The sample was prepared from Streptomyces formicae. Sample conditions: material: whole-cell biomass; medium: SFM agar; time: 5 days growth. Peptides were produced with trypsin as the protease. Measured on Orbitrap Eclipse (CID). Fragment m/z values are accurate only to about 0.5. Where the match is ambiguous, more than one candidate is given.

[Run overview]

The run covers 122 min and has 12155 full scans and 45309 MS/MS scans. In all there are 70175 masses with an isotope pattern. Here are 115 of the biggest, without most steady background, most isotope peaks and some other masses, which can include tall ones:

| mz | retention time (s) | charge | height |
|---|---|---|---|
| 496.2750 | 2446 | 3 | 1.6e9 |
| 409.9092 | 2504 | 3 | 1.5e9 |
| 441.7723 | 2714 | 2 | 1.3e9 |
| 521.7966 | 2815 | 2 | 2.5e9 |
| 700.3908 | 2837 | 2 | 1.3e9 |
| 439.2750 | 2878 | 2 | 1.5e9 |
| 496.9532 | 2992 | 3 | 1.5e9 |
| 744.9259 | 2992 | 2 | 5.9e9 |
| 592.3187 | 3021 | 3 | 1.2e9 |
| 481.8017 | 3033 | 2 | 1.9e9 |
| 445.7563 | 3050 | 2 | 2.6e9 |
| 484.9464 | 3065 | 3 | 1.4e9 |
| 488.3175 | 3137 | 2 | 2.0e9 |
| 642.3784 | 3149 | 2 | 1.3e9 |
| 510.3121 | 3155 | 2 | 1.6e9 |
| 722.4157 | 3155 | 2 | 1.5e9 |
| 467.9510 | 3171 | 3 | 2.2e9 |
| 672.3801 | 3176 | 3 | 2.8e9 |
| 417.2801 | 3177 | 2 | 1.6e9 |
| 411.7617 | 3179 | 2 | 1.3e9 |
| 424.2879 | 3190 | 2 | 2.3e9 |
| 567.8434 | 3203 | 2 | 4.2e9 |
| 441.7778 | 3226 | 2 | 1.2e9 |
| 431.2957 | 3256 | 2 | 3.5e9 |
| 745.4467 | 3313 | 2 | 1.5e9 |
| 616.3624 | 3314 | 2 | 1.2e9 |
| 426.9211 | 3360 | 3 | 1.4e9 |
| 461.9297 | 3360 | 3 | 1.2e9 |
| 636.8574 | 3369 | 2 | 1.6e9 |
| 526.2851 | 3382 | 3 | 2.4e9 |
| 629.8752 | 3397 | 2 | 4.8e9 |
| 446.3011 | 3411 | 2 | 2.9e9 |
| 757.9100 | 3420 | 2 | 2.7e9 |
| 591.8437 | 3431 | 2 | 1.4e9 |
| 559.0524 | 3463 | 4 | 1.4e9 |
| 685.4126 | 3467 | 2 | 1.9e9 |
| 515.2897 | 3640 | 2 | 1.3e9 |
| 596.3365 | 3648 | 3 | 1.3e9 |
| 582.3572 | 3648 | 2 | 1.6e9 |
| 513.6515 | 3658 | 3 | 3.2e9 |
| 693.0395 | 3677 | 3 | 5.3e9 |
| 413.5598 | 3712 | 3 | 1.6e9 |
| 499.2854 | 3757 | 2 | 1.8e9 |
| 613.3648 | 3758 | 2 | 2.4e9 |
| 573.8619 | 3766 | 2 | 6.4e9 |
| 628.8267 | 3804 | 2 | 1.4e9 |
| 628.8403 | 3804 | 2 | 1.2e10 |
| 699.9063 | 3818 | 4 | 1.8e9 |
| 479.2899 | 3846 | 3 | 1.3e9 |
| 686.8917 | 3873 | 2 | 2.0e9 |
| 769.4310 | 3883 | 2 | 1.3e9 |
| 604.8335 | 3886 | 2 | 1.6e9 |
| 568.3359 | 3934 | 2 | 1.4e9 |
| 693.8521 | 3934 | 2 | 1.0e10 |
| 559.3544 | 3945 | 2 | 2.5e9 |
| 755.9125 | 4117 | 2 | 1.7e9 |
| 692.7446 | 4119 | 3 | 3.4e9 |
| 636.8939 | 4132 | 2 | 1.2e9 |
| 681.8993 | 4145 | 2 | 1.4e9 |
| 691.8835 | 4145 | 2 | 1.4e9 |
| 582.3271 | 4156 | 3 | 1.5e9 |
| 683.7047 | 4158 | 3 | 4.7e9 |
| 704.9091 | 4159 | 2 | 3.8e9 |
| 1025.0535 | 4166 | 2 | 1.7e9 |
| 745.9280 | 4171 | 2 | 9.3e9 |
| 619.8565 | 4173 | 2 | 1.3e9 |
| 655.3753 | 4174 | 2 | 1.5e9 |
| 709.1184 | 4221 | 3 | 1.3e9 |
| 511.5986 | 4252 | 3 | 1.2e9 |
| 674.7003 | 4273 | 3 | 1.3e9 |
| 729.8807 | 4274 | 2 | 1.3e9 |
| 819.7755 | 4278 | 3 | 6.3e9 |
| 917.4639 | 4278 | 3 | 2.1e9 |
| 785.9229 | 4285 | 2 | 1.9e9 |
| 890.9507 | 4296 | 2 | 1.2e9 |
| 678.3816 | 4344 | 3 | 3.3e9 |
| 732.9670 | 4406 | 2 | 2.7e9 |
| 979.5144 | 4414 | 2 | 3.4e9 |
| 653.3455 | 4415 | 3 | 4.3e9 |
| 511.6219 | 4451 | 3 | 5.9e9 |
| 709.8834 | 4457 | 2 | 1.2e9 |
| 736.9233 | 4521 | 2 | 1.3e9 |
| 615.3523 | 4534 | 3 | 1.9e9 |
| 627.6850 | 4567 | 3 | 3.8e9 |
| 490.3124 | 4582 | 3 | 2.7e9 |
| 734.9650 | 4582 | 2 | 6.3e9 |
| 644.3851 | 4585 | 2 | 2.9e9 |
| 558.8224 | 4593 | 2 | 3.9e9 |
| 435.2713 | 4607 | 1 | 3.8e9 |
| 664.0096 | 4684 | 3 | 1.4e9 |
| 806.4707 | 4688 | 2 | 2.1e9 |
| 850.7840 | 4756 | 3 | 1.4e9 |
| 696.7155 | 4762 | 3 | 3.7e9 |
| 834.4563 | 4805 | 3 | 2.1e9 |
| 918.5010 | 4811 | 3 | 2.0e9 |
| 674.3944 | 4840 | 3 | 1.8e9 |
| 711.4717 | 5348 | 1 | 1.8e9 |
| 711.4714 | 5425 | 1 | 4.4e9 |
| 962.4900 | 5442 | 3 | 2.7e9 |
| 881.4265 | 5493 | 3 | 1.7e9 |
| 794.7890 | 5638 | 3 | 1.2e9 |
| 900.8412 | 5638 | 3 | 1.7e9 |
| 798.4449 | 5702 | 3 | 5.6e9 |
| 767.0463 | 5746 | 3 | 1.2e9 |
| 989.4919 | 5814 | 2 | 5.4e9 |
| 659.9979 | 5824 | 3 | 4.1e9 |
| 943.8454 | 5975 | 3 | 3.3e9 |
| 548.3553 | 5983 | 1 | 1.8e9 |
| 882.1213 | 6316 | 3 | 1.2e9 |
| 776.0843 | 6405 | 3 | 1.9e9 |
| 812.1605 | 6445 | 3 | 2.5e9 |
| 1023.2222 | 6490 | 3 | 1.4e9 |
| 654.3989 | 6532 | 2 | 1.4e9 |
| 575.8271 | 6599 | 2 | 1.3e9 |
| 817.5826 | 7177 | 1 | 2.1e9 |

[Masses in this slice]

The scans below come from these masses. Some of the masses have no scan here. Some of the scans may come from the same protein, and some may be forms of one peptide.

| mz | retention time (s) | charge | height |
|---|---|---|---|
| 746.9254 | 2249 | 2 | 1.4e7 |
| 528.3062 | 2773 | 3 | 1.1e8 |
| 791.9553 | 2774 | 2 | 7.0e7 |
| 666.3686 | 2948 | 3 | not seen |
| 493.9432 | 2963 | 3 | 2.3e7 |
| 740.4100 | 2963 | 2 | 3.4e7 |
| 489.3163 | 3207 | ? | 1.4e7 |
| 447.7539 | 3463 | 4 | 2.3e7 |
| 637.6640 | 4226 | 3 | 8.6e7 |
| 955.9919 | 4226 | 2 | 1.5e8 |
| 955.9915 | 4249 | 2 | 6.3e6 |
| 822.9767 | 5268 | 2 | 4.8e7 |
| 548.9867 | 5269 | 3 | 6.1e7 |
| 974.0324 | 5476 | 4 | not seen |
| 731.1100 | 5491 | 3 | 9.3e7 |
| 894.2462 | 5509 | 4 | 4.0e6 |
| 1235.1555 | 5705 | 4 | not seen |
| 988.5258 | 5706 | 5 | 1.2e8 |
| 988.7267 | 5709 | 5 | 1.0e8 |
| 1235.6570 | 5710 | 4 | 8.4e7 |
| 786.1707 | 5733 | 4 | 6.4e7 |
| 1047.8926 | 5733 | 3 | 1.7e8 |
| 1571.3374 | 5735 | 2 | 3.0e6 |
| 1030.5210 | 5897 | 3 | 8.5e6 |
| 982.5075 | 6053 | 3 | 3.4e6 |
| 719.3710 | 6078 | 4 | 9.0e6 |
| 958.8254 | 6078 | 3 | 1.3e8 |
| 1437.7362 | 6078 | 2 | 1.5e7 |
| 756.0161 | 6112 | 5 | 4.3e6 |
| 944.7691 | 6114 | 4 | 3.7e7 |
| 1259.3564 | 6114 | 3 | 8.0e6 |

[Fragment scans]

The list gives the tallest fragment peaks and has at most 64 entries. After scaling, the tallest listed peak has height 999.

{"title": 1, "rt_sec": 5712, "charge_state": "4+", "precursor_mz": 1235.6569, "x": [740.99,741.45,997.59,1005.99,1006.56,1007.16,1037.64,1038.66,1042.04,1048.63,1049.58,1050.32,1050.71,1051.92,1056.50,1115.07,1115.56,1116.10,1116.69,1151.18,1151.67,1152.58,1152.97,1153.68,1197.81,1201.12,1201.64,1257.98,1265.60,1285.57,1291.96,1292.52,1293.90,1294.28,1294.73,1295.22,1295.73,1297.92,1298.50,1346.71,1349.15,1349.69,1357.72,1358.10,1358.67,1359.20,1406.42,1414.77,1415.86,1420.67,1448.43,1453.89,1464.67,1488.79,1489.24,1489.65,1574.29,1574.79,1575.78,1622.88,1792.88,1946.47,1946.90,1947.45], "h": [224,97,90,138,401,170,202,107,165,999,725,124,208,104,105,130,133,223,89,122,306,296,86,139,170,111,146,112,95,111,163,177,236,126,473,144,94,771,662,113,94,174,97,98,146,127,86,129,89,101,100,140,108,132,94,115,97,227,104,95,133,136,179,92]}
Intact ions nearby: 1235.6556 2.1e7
Fragment assignments:
1048.63,y6
740.99,y7(2+) +K[TMTpro]
1006.56,y13(2+)
1293.90,y19(2+)
1358.10,y20(2+) +Q
1414.77,y21(2+) +L
1574.29,y24(2+) +TAF
1037.64,b6
1151.67,b7 +N
1349.69,b9 +PT
1464.67,b26(2+)
1038.66,b6 M+1
1049.58,y6 M+1
Call: [TMTpro]-DVQLNYNPTGSGAGITAFLQGQTAFAGSDSALK[TMTpro]PEEIEK[TMTpro] selected as M+2
Reliability: tentative, 55%
Competing matches: [TMTpro]-DVQLNYN[Deamidated]PTGSGAGITAFLQGQTAFAGSDSALK[TMTpro]PEEIEK[TMTpro] selected as M+1 - speculative, 10%; [TMTpro]-DVQLN[Deamidated]YNPTGSGAGITAFLQGQTAFAGSDSALK[TMTpro]PEEIEK[TMTpro] selected as M+1 - speculative, 10%; [TMTpro]-DVQLNYNPTGSGAGITAFLQGQ[Deamidated]TAFAGSDSALK[TMTpro]PEEIEK[TMTpro] selected as M+1 - speculative, 10%
The extra dalton could be deamidation or an isotope peak.
Protein: Phosphate-binding protein (KY5_3809, A0A291QBG6)

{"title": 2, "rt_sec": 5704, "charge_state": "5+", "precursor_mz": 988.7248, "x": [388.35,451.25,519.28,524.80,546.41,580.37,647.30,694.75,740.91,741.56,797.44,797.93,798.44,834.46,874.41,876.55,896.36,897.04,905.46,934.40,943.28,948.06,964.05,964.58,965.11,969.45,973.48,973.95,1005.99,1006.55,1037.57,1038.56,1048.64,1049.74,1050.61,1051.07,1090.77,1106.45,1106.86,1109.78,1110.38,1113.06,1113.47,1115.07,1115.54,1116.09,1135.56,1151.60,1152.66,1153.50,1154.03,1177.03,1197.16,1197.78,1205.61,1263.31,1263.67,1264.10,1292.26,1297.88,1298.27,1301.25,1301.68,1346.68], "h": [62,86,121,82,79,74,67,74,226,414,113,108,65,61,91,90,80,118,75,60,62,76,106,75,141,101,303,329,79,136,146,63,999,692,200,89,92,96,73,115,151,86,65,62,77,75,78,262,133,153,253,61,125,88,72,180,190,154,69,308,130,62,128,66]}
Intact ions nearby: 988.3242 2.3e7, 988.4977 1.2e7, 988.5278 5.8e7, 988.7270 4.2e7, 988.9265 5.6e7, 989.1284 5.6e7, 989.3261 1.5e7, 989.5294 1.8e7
Fragment assignments:
451.25,y1 +K[TMTpro]
580.37,y2 +E
1048.64,y6
524.80,y6(2+)
740.91,y7(2+) +K[TMTpro]
797.44,y8(2+) +L
876.55,y10(2+) +SA
1115.07,y15(2+)
1106.45,y26(3+)
1263.31,y32(3+)
1301.68,y33(3+) +N[Deamidated]
519.28,b2 +[TMTpro]-DV
647.30,b3 +Q
874.41,b5 +LN
1037.57,b6 +Y
1113.06,b19(2+)
1177.03,b20(2+) +Q
1205.61,b21(2+) +G
1135.56,b7-17
1346.68,b24-18(2+)
1038.56,b6 M+1
1049.74,y6 M+1
Call: [TMTpro]-DVQLNYN[Deamidated]PTGSGAGITAFLQGQTAFAGSDSALK[TMTpro]PEEIEK[TMTpro] selected as M+1
Reliability: fair, 65%
Competing matches: [TMTpro]-DVQLN[Deamidated]YNPTGSGAGITAFLQGQTAFAGSDSALK[TMTpro]PEEIEK[TMTpro] selected as M+1 - speculative, 10%; [TMTpro]-DVQLNYNPTGSGAGITAFLQGQTAFAGSDSALK[TMTpro]PEEIEK[TMTpro] selected as M+2 - speculative, 5%; [TMTpro]-DVQLNYNPTGSGAGITAFLQ[Deamidated]GQTAFAGSDSALK[TMTpro]PEEIEK[TMTpro] selected as M+1 - speculative, 5%
The extra dalton could be deamidation or an isotope peak.
Protein: Phosphate-binding protein (KY5_3809, A0A291QBG6)

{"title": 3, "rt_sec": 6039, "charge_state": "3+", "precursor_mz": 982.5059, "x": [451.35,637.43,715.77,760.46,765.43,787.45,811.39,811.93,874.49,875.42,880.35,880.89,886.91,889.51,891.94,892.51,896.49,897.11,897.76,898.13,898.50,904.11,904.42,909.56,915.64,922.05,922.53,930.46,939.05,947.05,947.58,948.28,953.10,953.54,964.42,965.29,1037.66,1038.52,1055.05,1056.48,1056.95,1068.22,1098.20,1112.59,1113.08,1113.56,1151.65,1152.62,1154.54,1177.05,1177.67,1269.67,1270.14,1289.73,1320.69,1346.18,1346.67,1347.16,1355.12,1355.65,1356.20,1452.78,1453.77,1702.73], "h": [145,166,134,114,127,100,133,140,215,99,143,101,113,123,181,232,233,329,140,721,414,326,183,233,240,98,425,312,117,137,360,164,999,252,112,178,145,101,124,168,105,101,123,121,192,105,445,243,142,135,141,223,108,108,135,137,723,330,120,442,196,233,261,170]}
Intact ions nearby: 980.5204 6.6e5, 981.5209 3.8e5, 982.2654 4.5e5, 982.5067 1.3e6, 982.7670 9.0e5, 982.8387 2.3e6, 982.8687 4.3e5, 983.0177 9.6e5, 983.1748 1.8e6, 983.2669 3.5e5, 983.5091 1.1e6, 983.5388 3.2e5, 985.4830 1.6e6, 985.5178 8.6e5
Fragment assignments:
1154.54,y11
1452.78,y15
760.46,b4
874.49,b5 +N
1037.66,b6 +Y
1151.65,b7 +N
811.39,b13(2+)
896.49,b15(2+) +GI
947.05,b16(2+) +T
1056.48,b18(2+) +AF
1113.08,b19(2+) +L
1177.05,b20(2+) +Q
1355.65,b24(2+)
964.42,y9-18
1346.18,b24-18(2+)
875.42,b5 M+1
1038.52,b6 M+1
1152.62,b7 M+1
1453.77,y15 M+1
Call: [TMTpro]-DVQLNYNPTGSGAGITAFLQGQTAFA
Reliability: tentative, 60%
Protein: Phosphate-binding protein (KY5_3809, A0A291QBG6), if the peptide is right

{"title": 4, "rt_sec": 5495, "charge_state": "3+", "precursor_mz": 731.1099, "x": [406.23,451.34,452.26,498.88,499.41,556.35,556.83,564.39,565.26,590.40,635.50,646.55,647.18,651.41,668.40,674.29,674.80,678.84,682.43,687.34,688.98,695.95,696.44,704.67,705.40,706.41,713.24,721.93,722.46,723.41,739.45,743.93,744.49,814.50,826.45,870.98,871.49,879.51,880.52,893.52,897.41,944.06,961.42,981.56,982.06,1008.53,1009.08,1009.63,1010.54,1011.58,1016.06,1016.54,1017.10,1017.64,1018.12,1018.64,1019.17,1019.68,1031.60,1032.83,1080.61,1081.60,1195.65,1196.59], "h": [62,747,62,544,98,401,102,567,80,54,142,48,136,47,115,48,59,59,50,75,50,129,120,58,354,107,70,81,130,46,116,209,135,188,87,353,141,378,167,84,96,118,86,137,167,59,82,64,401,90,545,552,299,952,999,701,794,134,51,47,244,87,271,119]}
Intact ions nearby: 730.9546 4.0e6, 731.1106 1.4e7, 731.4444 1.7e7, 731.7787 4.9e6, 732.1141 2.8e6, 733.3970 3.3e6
Fragment assignments:
451.34,y1 +K[TMTpro]
564.39,y2 +I
498.88,y3(2+) +K[TMTpro]
556.35,y4(2+) +D
743.93,y7(2+) +IFN[Deamidated]
893.52,y10(2+) +LAD
406.23,b1 +[TMTpro]-T
590.40,b3 +LA
705.40,b4 +D
1080.61,b7 +IFN[Deamidated]
1195.65,b8 +D
814.50,b9(2+) +K[TMTpro]
870.98,b10(2+) +I
452.26,y1 M+1
565.26,y2 M+1
706.41,b4 M+1
1081.60,b7 M+1
1196.59,b8 M+1
Call: [TMTpro]-TLADIFN[Deamidated]DK[TMTpro]IK[TMTpro]
Reliability: firm, 98%
Protein: Phosphate-binding protein (KY5_3809, A0A291QBG6)

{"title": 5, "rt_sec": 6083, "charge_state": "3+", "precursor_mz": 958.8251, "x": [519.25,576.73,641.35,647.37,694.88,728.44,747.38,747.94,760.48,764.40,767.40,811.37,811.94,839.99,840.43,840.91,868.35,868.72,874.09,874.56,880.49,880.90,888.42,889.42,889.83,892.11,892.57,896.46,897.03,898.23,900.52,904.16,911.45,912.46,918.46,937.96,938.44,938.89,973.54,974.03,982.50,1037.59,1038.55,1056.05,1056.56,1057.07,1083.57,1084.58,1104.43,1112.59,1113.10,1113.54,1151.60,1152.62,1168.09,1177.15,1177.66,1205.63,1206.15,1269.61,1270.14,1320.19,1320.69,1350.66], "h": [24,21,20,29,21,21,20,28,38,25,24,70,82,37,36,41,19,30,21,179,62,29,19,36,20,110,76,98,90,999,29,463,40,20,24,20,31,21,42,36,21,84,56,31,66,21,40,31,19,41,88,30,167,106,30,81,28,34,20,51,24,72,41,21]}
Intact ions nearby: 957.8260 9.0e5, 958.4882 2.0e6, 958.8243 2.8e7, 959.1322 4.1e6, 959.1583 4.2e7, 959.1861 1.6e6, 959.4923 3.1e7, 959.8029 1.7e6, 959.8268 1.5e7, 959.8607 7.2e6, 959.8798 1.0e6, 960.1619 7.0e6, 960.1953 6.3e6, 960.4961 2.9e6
Fragment assignments:
764.40,y7
911.45,y8 +F
1083.57,y10 +TA
519.25,b2 +[TMTpro]-DV
647.37,b3 +Q
760.48,b4 +L
874.56,b5 +N
1037.59,b6 +Y
1151.60,b7 +N
839.99,b14(2+)
896.46,b15(2+) +I
1056.05,b18(2+) +TAF
1112.59,b19(2+) +L
912.46,y8 M+1
1038.55,b6 M+1
1084.58,y10 M+1
1152.62,b7 M+1
Call: [TMTpro]-DVQLNYNPTGSGAGITAFLQGQTAF
Reliability: good, 90%
Protein: Phosphate-binding protein (KY5_3809, A0A291QBG6)

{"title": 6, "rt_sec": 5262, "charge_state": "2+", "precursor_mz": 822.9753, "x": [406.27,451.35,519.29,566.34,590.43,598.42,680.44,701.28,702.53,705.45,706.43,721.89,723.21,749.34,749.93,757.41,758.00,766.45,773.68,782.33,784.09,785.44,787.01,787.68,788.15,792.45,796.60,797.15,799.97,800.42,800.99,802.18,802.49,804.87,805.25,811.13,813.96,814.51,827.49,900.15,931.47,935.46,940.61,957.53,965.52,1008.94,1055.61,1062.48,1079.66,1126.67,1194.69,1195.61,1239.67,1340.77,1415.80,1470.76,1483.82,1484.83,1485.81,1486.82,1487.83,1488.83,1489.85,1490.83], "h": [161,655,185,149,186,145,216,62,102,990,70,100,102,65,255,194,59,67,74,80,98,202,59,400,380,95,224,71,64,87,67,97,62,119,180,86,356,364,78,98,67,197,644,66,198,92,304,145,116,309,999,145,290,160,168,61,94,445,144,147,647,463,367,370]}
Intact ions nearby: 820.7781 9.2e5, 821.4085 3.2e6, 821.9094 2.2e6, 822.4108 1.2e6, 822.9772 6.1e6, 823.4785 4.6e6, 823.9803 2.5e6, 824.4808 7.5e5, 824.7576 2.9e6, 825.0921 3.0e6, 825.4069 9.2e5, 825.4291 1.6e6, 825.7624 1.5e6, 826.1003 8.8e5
Relative to scan 4, this peptide measures about 546.37 Da lighter. The peaks in common include that scan's b1, b3, b4 and y1.
Fragment assignments:
451.35,y1 +K[TMTpro]
566.34,y2 +D
680.44,y3 +N
827.49,y4 +F
940.61,y5 +I
1055.61,y6 +D
1126.67,y7 +A
1239.67,y8 +L
406.27,b1 +[TMTpro]-T
519.29,b2 +L
590.43,b3 +A
705.45,b4 +D
965.52,b6 +IF
1079.66,b7 +N
1194.69,b8 +D
813.96,precursor-18(2+)
706.43,b4 M+1
1195.61,b8 M+1
Call: [TMTpro]-TLADIFNDK[TMTpro]
Reliability: firm, 99%
Protein: Phosphate-binding protein (KY5_3809, A0A291QBG6)

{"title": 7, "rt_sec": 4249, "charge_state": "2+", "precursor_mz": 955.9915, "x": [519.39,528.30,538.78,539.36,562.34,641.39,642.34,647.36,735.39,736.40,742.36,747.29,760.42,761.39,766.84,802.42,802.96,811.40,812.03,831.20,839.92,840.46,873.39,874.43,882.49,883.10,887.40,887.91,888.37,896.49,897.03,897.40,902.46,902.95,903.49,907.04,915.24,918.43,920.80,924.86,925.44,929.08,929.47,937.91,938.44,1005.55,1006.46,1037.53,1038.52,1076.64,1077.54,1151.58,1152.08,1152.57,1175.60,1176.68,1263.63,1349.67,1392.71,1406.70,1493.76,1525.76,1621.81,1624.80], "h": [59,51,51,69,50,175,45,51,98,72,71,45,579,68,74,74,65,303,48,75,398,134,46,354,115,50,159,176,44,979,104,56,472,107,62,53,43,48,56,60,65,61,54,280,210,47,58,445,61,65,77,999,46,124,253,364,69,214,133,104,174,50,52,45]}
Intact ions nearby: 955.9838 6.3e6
Fragment assignments:
562.34,y7
874.43,y10 +NPT
1392.71,y14
519.39,b2 +[TMTpro]-DV
647.36,b3 +Q
1349.67,b9
1406.70,b10 +G
1493.76,b11 +S
1621.81,b13 +GA
760.42,y9 or b4
1037.53,y11 or b6
1151.58,b7 or y12
Call: [TMTpro]-DVQLNYNPTGSGAGIT
Reliability: firm, 99%
Protein: Phosphate-binding protein (KY5_3809, A0A291QBG6)

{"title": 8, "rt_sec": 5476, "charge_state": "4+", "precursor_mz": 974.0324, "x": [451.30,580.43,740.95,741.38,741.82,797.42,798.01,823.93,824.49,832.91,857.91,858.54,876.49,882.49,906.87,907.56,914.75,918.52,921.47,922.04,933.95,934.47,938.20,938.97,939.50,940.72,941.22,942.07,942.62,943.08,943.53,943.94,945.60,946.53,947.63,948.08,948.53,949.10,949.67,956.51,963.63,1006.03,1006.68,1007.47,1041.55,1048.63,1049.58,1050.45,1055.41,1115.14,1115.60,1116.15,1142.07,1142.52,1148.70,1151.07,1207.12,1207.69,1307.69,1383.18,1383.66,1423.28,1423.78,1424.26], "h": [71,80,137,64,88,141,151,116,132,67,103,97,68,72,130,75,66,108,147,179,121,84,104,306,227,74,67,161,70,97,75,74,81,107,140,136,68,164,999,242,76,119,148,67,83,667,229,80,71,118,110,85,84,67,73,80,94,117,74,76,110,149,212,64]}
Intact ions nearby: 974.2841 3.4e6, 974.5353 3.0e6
Fragment assignments:
451.30,y1 +K[TMTpro]
580.43,y2 +E
1048.63,y6
740.95,y7(2+) +K[TMTpro]
876.49,y10(2+) +SAL
1041.55,y14(2+)
943.53,y21(3+)
1307.69,b11
906.87,b16(2+)
942.07,b17(2+) +A
1207.12,b23(2+)
1423.28,b24(2+) +K[TMTpro]
797.42,y8(2+) or b14(2+)
934.47,y5-17 or y11(2+)
1115.14,y15(2+) or b21(2+)
1049.58,y6 M+1
Call: [TMTpro]-GSGAGITAFLQGQTAFAGSDSALK[TMTpro]PEEIEK[TMTpro]
Reliability: firm, 99%
Protein: Phosphate-binding protein (KY5_3809, A0A291QBG6)

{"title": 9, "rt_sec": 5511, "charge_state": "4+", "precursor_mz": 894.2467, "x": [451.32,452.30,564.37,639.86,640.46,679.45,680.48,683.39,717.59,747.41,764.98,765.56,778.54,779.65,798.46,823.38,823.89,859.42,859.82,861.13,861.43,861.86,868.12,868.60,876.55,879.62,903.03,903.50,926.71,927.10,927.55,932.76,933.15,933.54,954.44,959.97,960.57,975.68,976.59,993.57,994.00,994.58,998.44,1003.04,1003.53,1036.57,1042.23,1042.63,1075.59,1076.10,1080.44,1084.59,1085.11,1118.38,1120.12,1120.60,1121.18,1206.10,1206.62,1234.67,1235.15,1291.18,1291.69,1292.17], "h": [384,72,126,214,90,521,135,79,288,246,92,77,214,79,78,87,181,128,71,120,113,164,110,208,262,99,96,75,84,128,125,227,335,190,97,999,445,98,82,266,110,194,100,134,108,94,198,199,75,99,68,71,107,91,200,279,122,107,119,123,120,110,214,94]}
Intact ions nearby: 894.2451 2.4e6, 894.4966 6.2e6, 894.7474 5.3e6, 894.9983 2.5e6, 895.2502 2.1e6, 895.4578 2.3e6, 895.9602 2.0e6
Fragment assignments:
451.32,y1 +K[TMTpro]
564.37,y2 +L
679.45,y3 +D
778.54,y4 +V
879.62,y5 +T
993.57,y6 +N
683.39,b8(2+)
764.98,b9(2+) +Y
903.03,b11(2+) +FE
959.97,b12(2+) +L
1003.04,b13(2+) +S
1084.59,b14(2+) +Y
1120.60,b15(2+) +A
1206.62,b17(2+) +GD
1234.67,b18(2+) +G
1291.69,b19(2+) +I
975.68,y6-18
1075.59,b14-18(2+)
639.86,b7(2+) or y9(2+)
452.30,y1 M+1
680.48,y3 M+1
779.65,y4 M+1
Call: [TMTpro]-K[TMTpro]QTAGAISYFELSYAGDGINTVDLK[TMTpro]
Reliability: firm, 99%
Protein: Phosphate-binding protein (KY5_3809, A0A291QBG6)

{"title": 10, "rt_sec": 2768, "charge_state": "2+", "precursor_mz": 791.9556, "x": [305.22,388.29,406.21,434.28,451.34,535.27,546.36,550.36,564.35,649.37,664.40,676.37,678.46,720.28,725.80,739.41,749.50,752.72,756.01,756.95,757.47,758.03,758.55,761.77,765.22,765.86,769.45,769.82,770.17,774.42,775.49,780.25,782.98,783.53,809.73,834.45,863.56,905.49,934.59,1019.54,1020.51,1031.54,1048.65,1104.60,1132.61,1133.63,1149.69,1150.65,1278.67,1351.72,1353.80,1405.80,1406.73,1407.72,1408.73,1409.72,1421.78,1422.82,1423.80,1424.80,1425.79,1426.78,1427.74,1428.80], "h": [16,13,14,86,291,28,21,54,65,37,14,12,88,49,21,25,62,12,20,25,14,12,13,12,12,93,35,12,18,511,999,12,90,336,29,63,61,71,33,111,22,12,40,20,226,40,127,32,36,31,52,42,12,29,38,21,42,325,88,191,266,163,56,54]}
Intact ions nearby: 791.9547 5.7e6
Fragment assignments:
451.34,y1 +K[TMTpro]
564.35,y2 +I
678.46,y3 +N
749.50,y4 +A
863.56,y5 +N
934.59,y6 +A
1048.65,y7 +N
1149.69,y8 +T
434.28,b1 +[TMTpro]-E
535.27,b2 +T
649.37,b3 +N
720.28,b4 +A
834.45,b5 +N
905.49,b6 +A
1019.54,b7 +N
1132.61,b8 +I
546.36,y2-18
782.98,precursor-18(2+)
1020.51,b7 M+1
1133.63,b8 M+1
1150.65,y8 M+1
Call: [TMTpro]-ETNANANIK[TMTpro]
Reliability: firm, 99%
Protein: Phosphate-binding protein (KY5_3809, A0A291QBG6)

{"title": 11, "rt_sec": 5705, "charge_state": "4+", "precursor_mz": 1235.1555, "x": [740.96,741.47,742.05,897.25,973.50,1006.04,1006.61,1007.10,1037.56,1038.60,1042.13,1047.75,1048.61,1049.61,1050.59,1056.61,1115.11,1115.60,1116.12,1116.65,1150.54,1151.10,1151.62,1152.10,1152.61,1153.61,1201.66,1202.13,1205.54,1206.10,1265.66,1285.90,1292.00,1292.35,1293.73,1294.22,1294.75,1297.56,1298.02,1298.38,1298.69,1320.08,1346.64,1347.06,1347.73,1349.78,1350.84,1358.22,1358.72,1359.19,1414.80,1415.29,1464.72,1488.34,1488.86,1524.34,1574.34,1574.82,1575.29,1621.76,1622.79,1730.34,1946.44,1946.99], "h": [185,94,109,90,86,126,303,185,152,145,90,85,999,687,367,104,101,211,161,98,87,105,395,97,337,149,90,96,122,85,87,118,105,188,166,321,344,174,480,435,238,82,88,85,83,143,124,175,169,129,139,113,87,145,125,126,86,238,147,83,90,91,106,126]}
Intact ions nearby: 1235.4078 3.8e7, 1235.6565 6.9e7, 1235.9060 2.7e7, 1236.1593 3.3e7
Against scan 8, this peptide measures about 1044.49 Da heavier. The peaks in common include scan 8's y6 and y7(2+). Moved by the same mass, divided by the ion's charge: scan 8's b17(2+) to 1464.72 (b26(2+) here).
Fragment assignments:
1048.61,y6
740.96,y7(2+) +K[TMTpro]
1006.04,y13(2+)
1115.11,y15(2+) +FA
1293.73,y19(2+)
1358.22,y20(2+) +Q
1574.34,y24(2+)
1037.56,b6
1151.62,b7 +N
1349.78,b9 +PT
1621.76,b13
1205.54,b21(2+)
1320.08,b23(2+) +QT
1464.72,b26(2+) +AFA
1946.99,b17-17
1049.61,y6 M+1
1350.84,b9 M+1
1622.79,b13 M+1
Call: [TMTpro]-DVQLNYNPTGSGAGITAFLQGQTAFAGSDSALK[TMTpro]PEEIEK[TMTpro]
Reliability: good, 90%
Protein: Phosphate-binding protein (KY5_3809, A0A291QBG6)

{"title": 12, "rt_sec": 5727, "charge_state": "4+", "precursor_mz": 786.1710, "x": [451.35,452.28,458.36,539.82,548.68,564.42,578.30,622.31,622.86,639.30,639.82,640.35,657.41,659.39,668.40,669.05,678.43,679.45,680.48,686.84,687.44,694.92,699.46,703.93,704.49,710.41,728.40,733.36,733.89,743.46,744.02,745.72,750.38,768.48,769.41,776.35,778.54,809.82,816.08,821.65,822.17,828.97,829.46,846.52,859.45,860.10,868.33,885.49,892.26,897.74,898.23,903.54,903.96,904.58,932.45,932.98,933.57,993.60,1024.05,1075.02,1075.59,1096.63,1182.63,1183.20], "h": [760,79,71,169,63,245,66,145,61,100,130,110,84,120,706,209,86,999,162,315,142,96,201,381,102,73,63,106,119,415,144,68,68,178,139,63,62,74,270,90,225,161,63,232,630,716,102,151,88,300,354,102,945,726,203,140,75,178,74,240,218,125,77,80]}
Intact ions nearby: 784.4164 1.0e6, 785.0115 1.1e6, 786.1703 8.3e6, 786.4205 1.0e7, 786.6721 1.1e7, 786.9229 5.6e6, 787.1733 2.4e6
Relative to scan 9, this peptide measures about 432.30 Da lighter. The peaks in common include that scan's y1, y2, y3, y4 and y6. Shifted by that mass, divided by the ion's charge: scan 9's b11(2+) to 686.84 (b10(2+) here), b12(2+) to 743.46 (b11(2+) here), b15(2+) to 903.96 (b14(2+) here).
Fragment assignments:
451.35,y1 +K[TMTpro]
564.42,y2 +L
679.45,y3 +D
778.54,y4 +V
993.60,y6 +NT
668.40,y10(2+)
703.93,y11(2+) +A
828.97,y13(2+) +SY
885.49,y14(2+) +L
733.36,b5
846.52,b6 +I
933.57,b7 +S
1096.63,b8 +Y
686.84,b10(2+) +FE
743.46,b11(2+) +L
903.96,b14(2+) +SYA
932.45,b15(2+) +G
1075.02,b18(2+) +DGI
1182.63,b20(2+) +NT
859.45,b13-18(2+)
452.28,y1 M+1
680.48,y3 M+1
Call: [TMTpro]-QTAGAISYFELSYAGDGINTVDLK[TMTpro]
Reliability: firm, 99%
Protein: Phosphate-binding protein (KY5_3809, A0A291QBG6)

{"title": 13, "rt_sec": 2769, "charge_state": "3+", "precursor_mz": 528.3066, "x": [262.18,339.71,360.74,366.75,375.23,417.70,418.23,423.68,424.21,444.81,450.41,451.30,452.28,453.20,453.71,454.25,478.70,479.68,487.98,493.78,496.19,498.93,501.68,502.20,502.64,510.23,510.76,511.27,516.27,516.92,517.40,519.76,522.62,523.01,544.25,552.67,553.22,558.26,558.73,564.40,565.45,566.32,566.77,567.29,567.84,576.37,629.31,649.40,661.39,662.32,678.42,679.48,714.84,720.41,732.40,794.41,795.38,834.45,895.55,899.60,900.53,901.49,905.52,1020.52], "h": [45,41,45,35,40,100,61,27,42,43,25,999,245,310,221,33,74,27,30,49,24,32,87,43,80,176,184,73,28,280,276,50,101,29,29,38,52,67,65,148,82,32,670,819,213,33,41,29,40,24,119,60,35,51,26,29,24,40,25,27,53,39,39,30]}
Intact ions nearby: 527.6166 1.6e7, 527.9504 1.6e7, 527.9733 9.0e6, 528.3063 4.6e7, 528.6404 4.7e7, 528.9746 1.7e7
The same neutral mass as scan 10, in a different charge state and at about the same time. Recurring here: scan 10's b3, b4, b5, b6, y1, y2 and y3.
Fragment assignments:
451.30,y1 +K[TMTpro]
564.40,y2 +I
678.42,y3 +N
375.23,y4(2+) +A
649.40,b3 +[TMTpro]-ETN
720.41,b4 +A
834.45,b5 +N
417.70,b5(2+)
905.52,b6 +A
453.20,b6(2+)
510.23,b7(2+) +N
567.29,b8(2+) +I
517.40,b2-18
501.68,b7-18(2+) or b7-17(2+)
522.62,precursor-18(3+)
452.28,y1 M+1
679.48,y3 M+1
Call: [TMTpro]-ETNANANIK[TMTpro]
Reliability: firm, 99%
Protein: Phosphate-binding protein (KY5_3809, A0A291QBG6)

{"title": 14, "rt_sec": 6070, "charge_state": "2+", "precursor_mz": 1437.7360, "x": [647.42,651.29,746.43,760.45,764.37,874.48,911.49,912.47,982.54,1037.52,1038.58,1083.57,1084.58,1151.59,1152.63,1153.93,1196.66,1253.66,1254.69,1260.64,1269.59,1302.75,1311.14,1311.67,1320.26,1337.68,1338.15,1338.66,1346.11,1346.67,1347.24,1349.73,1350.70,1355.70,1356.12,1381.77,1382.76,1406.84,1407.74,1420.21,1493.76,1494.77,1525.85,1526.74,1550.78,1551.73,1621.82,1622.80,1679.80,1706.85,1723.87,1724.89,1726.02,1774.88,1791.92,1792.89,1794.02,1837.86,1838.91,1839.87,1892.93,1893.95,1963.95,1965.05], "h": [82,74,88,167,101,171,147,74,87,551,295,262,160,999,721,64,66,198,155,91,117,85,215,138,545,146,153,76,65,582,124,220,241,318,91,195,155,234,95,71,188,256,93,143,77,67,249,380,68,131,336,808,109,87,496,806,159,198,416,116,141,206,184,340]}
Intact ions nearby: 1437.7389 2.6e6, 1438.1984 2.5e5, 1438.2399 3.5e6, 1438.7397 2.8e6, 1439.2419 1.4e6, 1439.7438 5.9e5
Same neutral mass as scan 5, at another charge and at about the same time. The peaks in common include scan 5's b3, b4, b5, b6, b7, y7, y8 and y10.
Fragment assignments:
651.29,y6
764.37,y7 +L
911.49,y8 +F
982.54,y9 +A
1083.57,y10 +T
1196.66,y11 +I
1253.66,y12 +G
1381.77,y14 +GA
1525.85,y16 +GS
1723.87,y18 +PT
1837.86,y19 +N
647.42,b3 +[TMTpro]-DVQ
760.45,b4 +L
874.48,b5 +N
1037.52,b6 +Y
1151.59,b7 +N
1349.73,b9 +PT
1406.84,b10 +G
1493.76,b11 +S
1550.78,b12 +G
1621.82,b13 +A
1791.92,b15 +GI
1892.93,b16 +T
1963.95,b17 +A
746.43,y7-18
1706.85,y18-17
1774.88,b15-17
912.47,y8 M+1
1038.58,b6 M+1
1084.58,y10 M+1
1152.63,b7 M+1
1254.69,y12 M+1
1382.76,y14 M+1
1407.74,b10 M+1
1551.73,b12 M+1
Call: [TMTpro]-DVQLNYNPTGSGAGITAFLQGQTAF
Reliability: firm, 99%
Protein: Phosphate-binding protein (KY5_3809, A0A291QBG6)

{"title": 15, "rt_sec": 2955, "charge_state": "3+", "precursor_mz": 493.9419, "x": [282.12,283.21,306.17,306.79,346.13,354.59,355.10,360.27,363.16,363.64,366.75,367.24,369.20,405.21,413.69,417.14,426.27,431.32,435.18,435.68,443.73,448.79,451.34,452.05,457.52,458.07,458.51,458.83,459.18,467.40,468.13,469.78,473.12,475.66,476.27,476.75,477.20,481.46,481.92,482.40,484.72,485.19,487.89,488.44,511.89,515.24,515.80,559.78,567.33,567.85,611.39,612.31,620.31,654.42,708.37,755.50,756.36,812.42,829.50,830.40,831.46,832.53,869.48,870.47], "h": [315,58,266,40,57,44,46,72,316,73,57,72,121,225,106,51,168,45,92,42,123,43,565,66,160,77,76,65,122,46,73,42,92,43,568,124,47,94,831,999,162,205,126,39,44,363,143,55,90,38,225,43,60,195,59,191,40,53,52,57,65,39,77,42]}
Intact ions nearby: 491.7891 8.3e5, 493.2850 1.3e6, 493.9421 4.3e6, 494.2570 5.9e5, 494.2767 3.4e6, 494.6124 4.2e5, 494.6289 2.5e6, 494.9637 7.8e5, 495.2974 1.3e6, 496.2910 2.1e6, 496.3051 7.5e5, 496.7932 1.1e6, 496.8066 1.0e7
Fragment assignments:
451.34,y1 +K[TMTpro]
611.39,y2 +C[Carbamidomethyl]
306.17,y2(2+)
363.16,y3(2+) +N
413.69,y4(2+) +T
457.52,y5(2+) +S
567.33,b2 +[TMTpro]-VY
654.42,b3 +S
755.50,b4 +T
869.48,b5 +N
435.18,b5(2+)
515.24,b6(2+) +C[Carbamidomethyl]
369.20,b4-18(2+)
426.27,b5-18(2+)
612.31,y2 M+1
756.36,b4 M+1
870.47,b5 M+1
Call: [TMTpro]-VYSTNC[Carbamidomethyl]K[TMTpro]
Reliability: firm, 99%
Protein: Phosphate-binding protein (KY5_3809, A0A291QBG6)

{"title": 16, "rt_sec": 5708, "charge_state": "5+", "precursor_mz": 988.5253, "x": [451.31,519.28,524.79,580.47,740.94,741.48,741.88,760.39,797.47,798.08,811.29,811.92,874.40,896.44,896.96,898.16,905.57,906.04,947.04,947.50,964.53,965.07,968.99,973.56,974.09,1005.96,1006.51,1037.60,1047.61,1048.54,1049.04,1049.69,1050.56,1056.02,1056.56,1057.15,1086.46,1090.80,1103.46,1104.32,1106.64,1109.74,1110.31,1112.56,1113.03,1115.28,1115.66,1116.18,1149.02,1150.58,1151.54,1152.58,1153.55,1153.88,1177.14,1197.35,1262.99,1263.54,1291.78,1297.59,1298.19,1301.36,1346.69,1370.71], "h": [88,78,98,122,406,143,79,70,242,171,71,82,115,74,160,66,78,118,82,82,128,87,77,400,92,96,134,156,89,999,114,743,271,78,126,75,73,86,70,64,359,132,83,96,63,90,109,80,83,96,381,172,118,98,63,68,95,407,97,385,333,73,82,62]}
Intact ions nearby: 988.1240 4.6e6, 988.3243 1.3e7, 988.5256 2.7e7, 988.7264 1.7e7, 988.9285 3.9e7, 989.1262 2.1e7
Fragment assignments:
451.31,y1 +K[TMTpro]
580.47,y2 +E
1048.54,y6
524.79,y6(2+)
740.94,y7(2+) +K[TMTpro]
797.47,y8(2+) +L
1115.28,y15(2+)
905.57,y20(3+)
1106.64,y26(3+)
1301.36,y33(3+)
519.28,b2 +[TMTpro]-DV
760.39,b4 +QL
874.40,b5 +N
1037.60,b6 +Y
1151.54,b7 +N
1112.56,b19(2+)
1152.58,b7 M+1
Call: [TMTpro]-DVQLNYNPTGSGAGITAFLQGQTAFAGSDSALK[TMTpro]PEEIEK[TMTpro] selected as M+1
Reliability: tentative, 55%
Competing matches: [TMTpro]-DVQLNYN[Deamidated]PTGSGAGITAFLQGQTAFAGSDSALK[TMTpro]PEEIEK[TMTpro] - speculative, 30%
Protein: Phosphate-binding protein (KY5_3809, A0A291QBG6)

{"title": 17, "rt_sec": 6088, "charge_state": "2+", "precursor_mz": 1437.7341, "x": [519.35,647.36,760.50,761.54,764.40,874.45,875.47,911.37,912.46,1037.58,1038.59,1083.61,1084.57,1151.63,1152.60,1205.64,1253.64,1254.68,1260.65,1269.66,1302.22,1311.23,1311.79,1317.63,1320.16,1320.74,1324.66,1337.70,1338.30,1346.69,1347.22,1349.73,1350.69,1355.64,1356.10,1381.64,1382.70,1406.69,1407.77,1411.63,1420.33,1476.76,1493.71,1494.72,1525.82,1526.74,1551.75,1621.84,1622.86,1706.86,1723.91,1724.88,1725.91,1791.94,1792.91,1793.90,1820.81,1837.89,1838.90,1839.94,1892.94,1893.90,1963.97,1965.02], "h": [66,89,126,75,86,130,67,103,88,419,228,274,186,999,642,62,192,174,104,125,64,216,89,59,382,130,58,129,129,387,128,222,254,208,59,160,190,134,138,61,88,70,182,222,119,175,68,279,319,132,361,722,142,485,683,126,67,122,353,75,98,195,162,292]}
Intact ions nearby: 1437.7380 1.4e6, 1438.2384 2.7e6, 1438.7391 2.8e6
The same neutral mass as scan 5, at another charge and at about the same time. The peaks in common include scan 5's b3, b4, b5, b6, b7, y7, y8 and y10.
Fragment assignments:
764.40,y7
911.37,y8 +F
1083.61,y10 +TA
1253.64,y12 +GI
1324.66,y13 +A
1381.64,y14 +G
1525.82,y16 +GS
1723.91,y18 +PT
1837.89,y19 +N
519.35,b2 +[TMTpro]-DV
647.36,b3 +Q
760.50,b4 +L
874.45,b5 +N
1037.58,b6 +Y
1151.63,b7 +N
1349.73,b9 +PT
1406.69,b10 +G
1493.71,b11 +S
1621.84,b13 +GA
1791.94,b15 +GI
1892.94,b16 +T
1963.97,b17 +A
1706.86,y18-17
1820.81,y19-17
1476.76,b11-17
761.54,b4 M+1
875.47,b5 M+1
1038.59,b6 M+1
1084.57,y10 M+1
1152.60,b7 M+1
1254.68,y12 M+1
1407.77,b10 M+1
1622.86,b13 M+1
Call: [TMTpro]-DVQLNYNPTGSGAGITAFLQGQTAF
Reliability: firm, 99%
Protein: Phosphate-binding protein (KY5_3809, A0A291QBG6)

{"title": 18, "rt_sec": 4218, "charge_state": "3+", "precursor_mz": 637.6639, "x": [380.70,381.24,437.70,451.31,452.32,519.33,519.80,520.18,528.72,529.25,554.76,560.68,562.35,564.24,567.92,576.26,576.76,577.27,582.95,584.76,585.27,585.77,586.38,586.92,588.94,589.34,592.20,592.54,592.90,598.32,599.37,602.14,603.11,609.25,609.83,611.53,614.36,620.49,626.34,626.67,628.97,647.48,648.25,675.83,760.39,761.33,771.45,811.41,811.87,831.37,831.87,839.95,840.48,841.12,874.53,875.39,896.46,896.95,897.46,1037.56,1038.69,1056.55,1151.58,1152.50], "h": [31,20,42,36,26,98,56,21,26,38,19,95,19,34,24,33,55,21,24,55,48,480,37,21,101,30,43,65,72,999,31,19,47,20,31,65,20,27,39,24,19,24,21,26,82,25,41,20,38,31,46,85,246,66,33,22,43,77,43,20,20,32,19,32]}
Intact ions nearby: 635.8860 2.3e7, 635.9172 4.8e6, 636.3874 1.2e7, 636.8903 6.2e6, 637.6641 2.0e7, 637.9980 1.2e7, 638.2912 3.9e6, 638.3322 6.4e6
Against scan 5, the neutral mass is about 963.48 Da lighter. Shared peaks include that scan's b2, b3 and b14(2+).
Fragment assignments:
519.33,b2 +[TMTpro]-DV
647.48,b3 +Q
839.95,b14(2+)
760.39,y9 or b4
Call: [TMTpro]-DVQLNYNPTGSGAGIT
Reliability: good, 85%
Protein: Phosphate-binding protein (KY5_3809, A0A291QBG6)

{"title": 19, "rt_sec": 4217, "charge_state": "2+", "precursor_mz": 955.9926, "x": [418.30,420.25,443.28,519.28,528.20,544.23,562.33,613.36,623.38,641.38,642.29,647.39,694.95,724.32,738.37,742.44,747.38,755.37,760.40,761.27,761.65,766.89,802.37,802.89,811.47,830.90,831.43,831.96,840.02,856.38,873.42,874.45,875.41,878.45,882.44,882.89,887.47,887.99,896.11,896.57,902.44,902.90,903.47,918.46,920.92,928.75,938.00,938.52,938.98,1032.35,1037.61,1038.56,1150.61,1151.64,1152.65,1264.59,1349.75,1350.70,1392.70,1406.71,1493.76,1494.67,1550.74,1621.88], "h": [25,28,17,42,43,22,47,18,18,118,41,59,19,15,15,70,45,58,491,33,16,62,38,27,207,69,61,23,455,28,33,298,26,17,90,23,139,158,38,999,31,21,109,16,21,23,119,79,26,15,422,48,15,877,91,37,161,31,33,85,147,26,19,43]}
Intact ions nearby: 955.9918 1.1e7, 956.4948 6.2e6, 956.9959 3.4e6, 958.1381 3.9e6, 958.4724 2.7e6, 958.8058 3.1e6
Same precursor as scan 7. Recurring here: scan 7's b2, b3, b9, b10, b11, b13, y7 and y14.
Fragment assignments:
418.30,y5
562.33,y7 +GS
760.40,y9 +PT
1264.59,y13
1392.70,y14 +Q
420.25,b1 +[TMTpro]-D
519.28,b2 +V
647.39,b3 +Q
1037.61,b6 +LNY
1349.75,b9 +NPT
1406.71,b10 +G
1493.76,b11 +S
1550.74,b12 +G
1621.88,b13 +A
544.23,y7-18
874.45,y10 or b5
1151.64,b7 or y12
761.27,y9 M+1
1038.56,b6 M+1
1350.70,b9 M+1
1494.67,b11 M+1
Call: [TMTpro]-DVQLNYNPTGSGAGIT
Reliability: firm, 99%
Protein: Phosphate-binding protein (KY5_3809, A0A291QBG6)

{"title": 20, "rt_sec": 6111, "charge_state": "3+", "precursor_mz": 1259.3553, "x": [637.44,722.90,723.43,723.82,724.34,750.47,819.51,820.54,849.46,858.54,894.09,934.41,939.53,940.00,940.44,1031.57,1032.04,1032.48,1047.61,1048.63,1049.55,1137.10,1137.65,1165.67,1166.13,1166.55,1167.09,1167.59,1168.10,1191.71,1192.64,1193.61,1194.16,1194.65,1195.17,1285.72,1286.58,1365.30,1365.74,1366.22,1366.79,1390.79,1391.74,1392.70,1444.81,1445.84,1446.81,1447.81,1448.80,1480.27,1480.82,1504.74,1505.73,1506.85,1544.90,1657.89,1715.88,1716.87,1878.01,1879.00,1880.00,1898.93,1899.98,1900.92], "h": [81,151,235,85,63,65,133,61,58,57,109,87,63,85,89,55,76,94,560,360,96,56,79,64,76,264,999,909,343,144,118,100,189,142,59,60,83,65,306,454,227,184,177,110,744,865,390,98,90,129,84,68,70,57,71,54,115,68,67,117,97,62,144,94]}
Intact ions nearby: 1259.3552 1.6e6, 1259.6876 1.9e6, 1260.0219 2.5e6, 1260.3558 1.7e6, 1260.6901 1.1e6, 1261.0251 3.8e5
Fragment assignments:
637.44,y3 +DAK[TMTpro]
750.47,y4 +L
849.46,y5 +V
1191.71,y8 +DNL
1444.81,y11 +PGV
722.90,y11(2+)
1657.89,y13 +NV
1878.01,y15 +GY
940.00,y15(2+)
1031.57,y17(2+) +AI
1194.16,y21(2+)
1365.74,y24(2+) +PM[Oxidation]V
819.51,b5
934.41,b6 +D
1047.61,b7 +L
1390.79,b10 +PM[Oxidation]V
1504.74,b12 +GG
1898.93,b16
1167.09,b20(2+)
820.54,b5 M+1
1048.63,b7 M+1
1192.64,y8 M+1
1391.74,b10 M+1
Call: [TMTpro]-DSQAIDLPM[Oxidation]VGGPIAIGYNVPGVDNLVLDAK[TMTpro]
Reliability: good, 90%
Protein: Phosphate-binding protein (KY5_3809, A0A291QBG6)

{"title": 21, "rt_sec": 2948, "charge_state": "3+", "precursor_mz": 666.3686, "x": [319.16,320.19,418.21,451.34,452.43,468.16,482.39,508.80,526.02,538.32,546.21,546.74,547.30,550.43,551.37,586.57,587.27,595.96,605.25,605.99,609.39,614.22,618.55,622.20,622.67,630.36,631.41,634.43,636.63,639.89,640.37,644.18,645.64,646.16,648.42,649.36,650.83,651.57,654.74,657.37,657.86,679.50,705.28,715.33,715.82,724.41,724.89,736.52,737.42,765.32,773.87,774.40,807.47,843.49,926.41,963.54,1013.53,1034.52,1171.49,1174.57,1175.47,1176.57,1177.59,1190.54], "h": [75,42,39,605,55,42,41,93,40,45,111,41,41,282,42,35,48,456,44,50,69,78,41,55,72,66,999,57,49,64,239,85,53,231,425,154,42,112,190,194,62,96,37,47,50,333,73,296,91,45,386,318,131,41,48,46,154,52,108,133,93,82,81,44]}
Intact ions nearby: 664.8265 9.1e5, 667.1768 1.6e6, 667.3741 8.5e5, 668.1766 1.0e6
Fragment assignments:
451.34,y1 +K[TMTpro]
550.43,y2 +V
679.50,y3 +Q[Deamidated]
736.52,y4 +G
807.47,y5 +A
634.43,b4
1034.52,b9
546.21,b10(2+) +G
595.96,b11(2+) +V
631.41,b12(2+) +A
724.41,b14(2+) +GQ[Deamidated]
773.87,b15(2+) +V
650.83,b13-18(2+)
508.80,b9-18(2+) or y8-18(2+)
452.43,y1 M+1
551.37,y2 M+1
737.42,y4 M+1
Call: [TMTpro]-GGQSANGSAGVAGQ[Deamidated]VK[TMTpro]
Reliability: firm, 98%
Protein: Phosphate-binding protein (KY5_3809, A0A291QBG6)

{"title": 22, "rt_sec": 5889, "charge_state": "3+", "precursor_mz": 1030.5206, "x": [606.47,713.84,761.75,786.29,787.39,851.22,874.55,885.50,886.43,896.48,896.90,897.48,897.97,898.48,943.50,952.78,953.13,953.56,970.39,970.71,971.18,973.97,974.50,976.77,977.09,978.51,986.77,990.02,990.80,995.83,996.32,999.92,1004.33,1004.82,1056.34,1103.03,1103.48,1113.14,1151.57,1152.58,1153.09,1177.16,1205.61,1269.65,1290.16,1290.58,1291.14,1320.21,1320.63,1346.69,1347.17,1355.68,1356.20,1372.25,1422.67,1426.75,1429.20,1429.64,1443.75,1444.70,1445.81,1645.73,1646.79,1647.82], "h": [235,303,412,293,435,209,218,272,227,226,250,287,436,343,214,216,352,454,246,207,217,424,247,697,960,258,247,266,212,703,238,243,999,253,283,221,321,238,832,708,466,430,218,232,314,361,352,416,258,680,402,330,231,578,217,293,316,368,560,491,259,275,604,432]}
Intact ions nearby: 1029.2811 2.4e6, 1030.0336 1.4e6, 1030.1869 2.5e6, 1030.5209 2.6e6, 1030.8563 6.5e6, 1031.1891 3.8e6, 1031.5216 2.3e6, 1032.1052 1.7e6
Relative to scan 5, the neutral mass is about 215.09 Da heavier. Shared peaks include that scan's b5, b7, b15(2+) and b18(2+).
Fragment assignments:
874.55,b5
1151.57,b7 +YN
896.90,b15(2+)
1056.34,b18(2+) +TAF
1205.61,b21(2+) +LQG
1269.65,b22(2+) +Q
1355.68,b24(2+) +TA
1429.20,b25(2+) +F
1152.58,b7 M+1
Call: [TMTpro]-DVQLNYNPTGSGAGITAFLQGQTAFAGS
Reliability: tentative, 60%
Protein: Phosphate-binding protein (KY5_3809, A0A291QBG6), if the peptide is right

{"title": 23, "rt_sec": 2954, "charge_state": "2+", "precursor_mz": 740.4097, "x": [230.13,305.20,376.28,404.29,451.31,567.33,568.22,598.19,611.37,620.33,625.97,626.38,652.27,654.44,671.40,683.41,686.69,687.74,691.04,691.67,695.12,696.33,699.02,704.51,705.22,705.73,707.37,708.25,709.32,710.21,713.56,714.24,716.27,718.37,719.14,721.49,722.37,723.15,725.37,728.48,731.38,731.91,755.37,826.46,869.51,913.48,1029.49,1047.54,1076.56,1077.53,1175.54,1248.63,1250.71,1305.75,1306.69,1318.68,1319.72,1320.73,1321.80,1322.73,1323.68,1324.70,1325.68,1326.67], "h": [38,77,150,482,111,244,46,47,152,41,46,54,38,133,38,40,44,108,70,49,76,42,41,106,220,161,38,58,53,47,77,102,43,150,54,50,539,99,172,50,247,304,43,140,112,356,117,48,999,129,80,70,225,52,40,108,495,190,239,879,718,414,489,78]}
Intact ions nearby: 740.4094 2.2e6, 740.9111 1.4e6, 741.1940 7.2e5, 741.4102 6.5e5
Same neutral mass as scan 15, at another charge and at about the same time. The peaks in common include scan 15's b2, b3, b4, b5, y1 and y2.
Fragment assignments:
451.31,y1 +K[TMTpro]
611.37,y2 +C[Carbamidomethyl]
725.37,y3 +N
826.46,y4 +T
913.48,y5 +S
1076.56,y6 +Y
404.29,b1 +[TMTpro]-V
567.33,b2 +Y
654.44,b3 +S
755.37,b4 +T
869.51,b5 +N
1029.49,b6 +C[Carbamidomethyl]
707.37,y3-18
376.28,a1
626.38,a3
731.38,precursor-18(2+)
568.22,b2 M+1
1077.53,y6 M+1
Call: [TMTpro]-VYSTNC[Carbamidomethyl]K[TMTpro]
Reliability: firm, 99%
Protein: Phosphate-binding protein (KY5_3809, A0A291QBG6)

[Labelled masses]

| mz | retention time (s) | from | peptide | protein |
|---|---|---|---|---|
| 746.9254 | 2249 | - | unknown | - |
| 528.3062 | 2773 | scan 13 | [TMTpro]-ETNANANIK[TMTpro] | Phosphate-binding protein (A0A291QBG6) |
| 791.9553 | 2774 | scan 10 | [TMTpro]-ETNANANIK[TMTpro] | Phosphate-binding protein (A0A291QBG6) |
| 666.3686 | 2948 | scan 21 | [TMTpro]-GGQSANGSAGVAGQ[Deamidated]VK[TMTpro] | Phosphate-binding protein (A0A291QBG6) |
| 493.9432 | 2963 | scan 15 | [TMTpro]-VYSTNC[Carbamidomethyl]K[TMTpro] | Phosphate-binding protein (A0A291QBG6) |
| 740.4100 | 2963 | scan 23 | [TMTpro]-VYSTNC[Carbamidomethyl]K[TMTpro] | Phosphate-binding protein (A0A291QBG6) |
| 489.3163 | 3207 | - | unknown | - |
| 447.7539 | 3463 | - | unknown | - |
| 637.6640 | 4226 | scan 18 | [TMTpro]-DVQLNYNPTGSGAGIT | Phosphate-binding protein (A0A291QBG6) |
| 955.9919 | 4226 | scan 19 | [TMTpro]-DVQLNYNPTGSGAGIT | Phosphate-binding protein (A0A291QBG6) |
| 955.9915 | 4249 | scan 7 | [TMTpro]-DVQLNYNPTGSGAGIT | Phosphate-binding protein (A0A291QBG6) |
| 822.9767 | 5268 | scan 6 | [TMTpro]-TLADIFNDK[TMTpro] | Phosphate-binding protein (A0A291QBG6) |
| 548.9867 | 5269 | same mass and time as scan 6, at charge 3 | [TMTpro]-TLADIFNDK[TMTpro] | Phosphate-binding protein (A0A291QBG6) |
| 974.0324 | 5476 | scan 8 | [TMTpro]-GSGAGITAFLQGQTAFAGSDSALK[TMTpro]PEEIEK[TMTpro] | Phosphate-binding protein (A0A291QBG6) |
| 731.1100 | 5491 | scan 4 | [TMTpro]-TLADIFN[Deamidated]DK[TMTpro]IK[TMTpro] | Phosphate-binding protein (A0A291QBG6) |
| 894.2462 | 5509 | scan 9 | [TMTpro]-K[TMTpro]QTAGAISYFELSYAGDGINTVDLK[TMTpro] | Phosphate-binding protein (A0A291QBG6) |
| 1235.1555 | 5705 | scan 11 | [TMTpro]-DVQLNYNPTGSGAGITAFLQGQTAFAGSDSALK[TMTpro]PEEIEK[TMTpro] | Phosphate-binding protein (A0A291QBG6) |
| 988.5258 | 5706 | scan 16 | [TMTpro]-DVQLNYNPTGSGAGITAFLQGQTAFAGSDSALK[TMTpro]PEEIEK[TMTpro] selected as M+1 (modification uncertain) | Phosphate-binding protein (A0A291QBG6) |
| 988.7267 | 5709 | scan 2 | [TMTpro]-DVQLNYN[Deamidated]PTGSGAGITAFLQGQTAFAGSDSALK[TMTpro]PEEIEK[TMTpro] selected as M+1 (uncertain) | Phosphate-binding protein (A0A291QBG6) |
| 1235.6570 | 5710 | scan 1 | [TMTpro]-DVQLNYNPTGSGAGITAFLQGQTAFAGSDSALK[TMTpro]PEEIEK[TMTpro] selected as M+2 (uncertain) | Phosphate-binding protein (A0A291QBG6) |
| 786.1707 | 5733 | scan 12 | [TMTpro]-QTAGAISYFELSYAGDGINTVDLK[TMTpro] | Phosphate-binding protein (A0A291QBG6) |
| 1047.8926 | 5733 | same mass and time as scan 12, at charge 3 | [TMTpro]-QTAGAISYFELSYAGDGINTVDLK[TMTpro] | Phosphate-binding protein (A0A291QBG6) |
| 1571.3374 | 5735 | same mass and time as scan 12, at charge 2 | [TMTpro]-QTAGAISYFELSYAGDGINTVDLK[TMTpro] | Phosphate-binding protein (A0A291QBG6) |
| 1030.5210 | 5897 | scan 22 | [TMTpro]-DVQLNYNPTGSGAGITAFLQGQTAFAGS (uncertain) | Phosphate-binding protein (A0A291QBG6), if the peptide is right |
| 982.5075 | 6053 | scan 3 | [TMTpro]-DVQLNYNPTGSGAGITAFLQGQTAFA (uncertain) | Phosphate-binding protein (A0A291QBG6), if the peptide is right |
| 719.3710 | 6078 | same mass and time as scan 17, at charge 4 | [TMTpro]-DVQLNYNPTGSGAGITAFLQGQTAF | Phosphate-binding protein (A0A291QBG6) |
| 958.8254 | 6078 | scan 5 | [TMTpro]-DVQLNYNPTGSGAGITAFLQGQTAF | Phosphate-binding protein (A0A291QBG6) |
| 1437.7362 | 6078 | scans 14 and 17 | [TMTpro]-DVQLNYNPTGSGAGITAFLQGQTAF | Phosphate-binding protein (A0A291QBG6) |
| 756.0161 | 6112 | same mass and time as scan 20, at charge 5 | [TMTpro]-DSQAIDLPM[Oxidation]VGGPIAIGYNVPGVDNLVLDAK[TMTpro] | Phosphate-binding protein (A0A291QBG6) |
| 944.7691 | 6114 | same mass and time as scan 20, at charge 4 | [TMTpro]-DSQAIDLPM[Oxidation]VGGPIAIGYNVPGVDNLVLDAK[TMTpro] | Phosphate-binding protein (A0A291QBG6) |
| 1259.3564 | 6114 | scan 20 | [TMTpro]-DSQAIDLPM[Oxidation]VGGPIAIGYNVPGVDNLVLDAK[TMTpro] | Phosphate-binding protein (A0A291QBG6) |

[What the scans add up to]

- Scans 1, 2, 4, 5, 6, 7, 8, 9, 10, 11, 12, 13, 14, 15, 16, 17, 18, 19, 20, 21 and 23: 12 peptides of Phosphate-binding protein (KY5_3809, A0A291QBG6). These scans cover residues 41-49, 75-120, 127-168 and 228-267 of its 374 residues. Scans 3 and 22 may belong here too.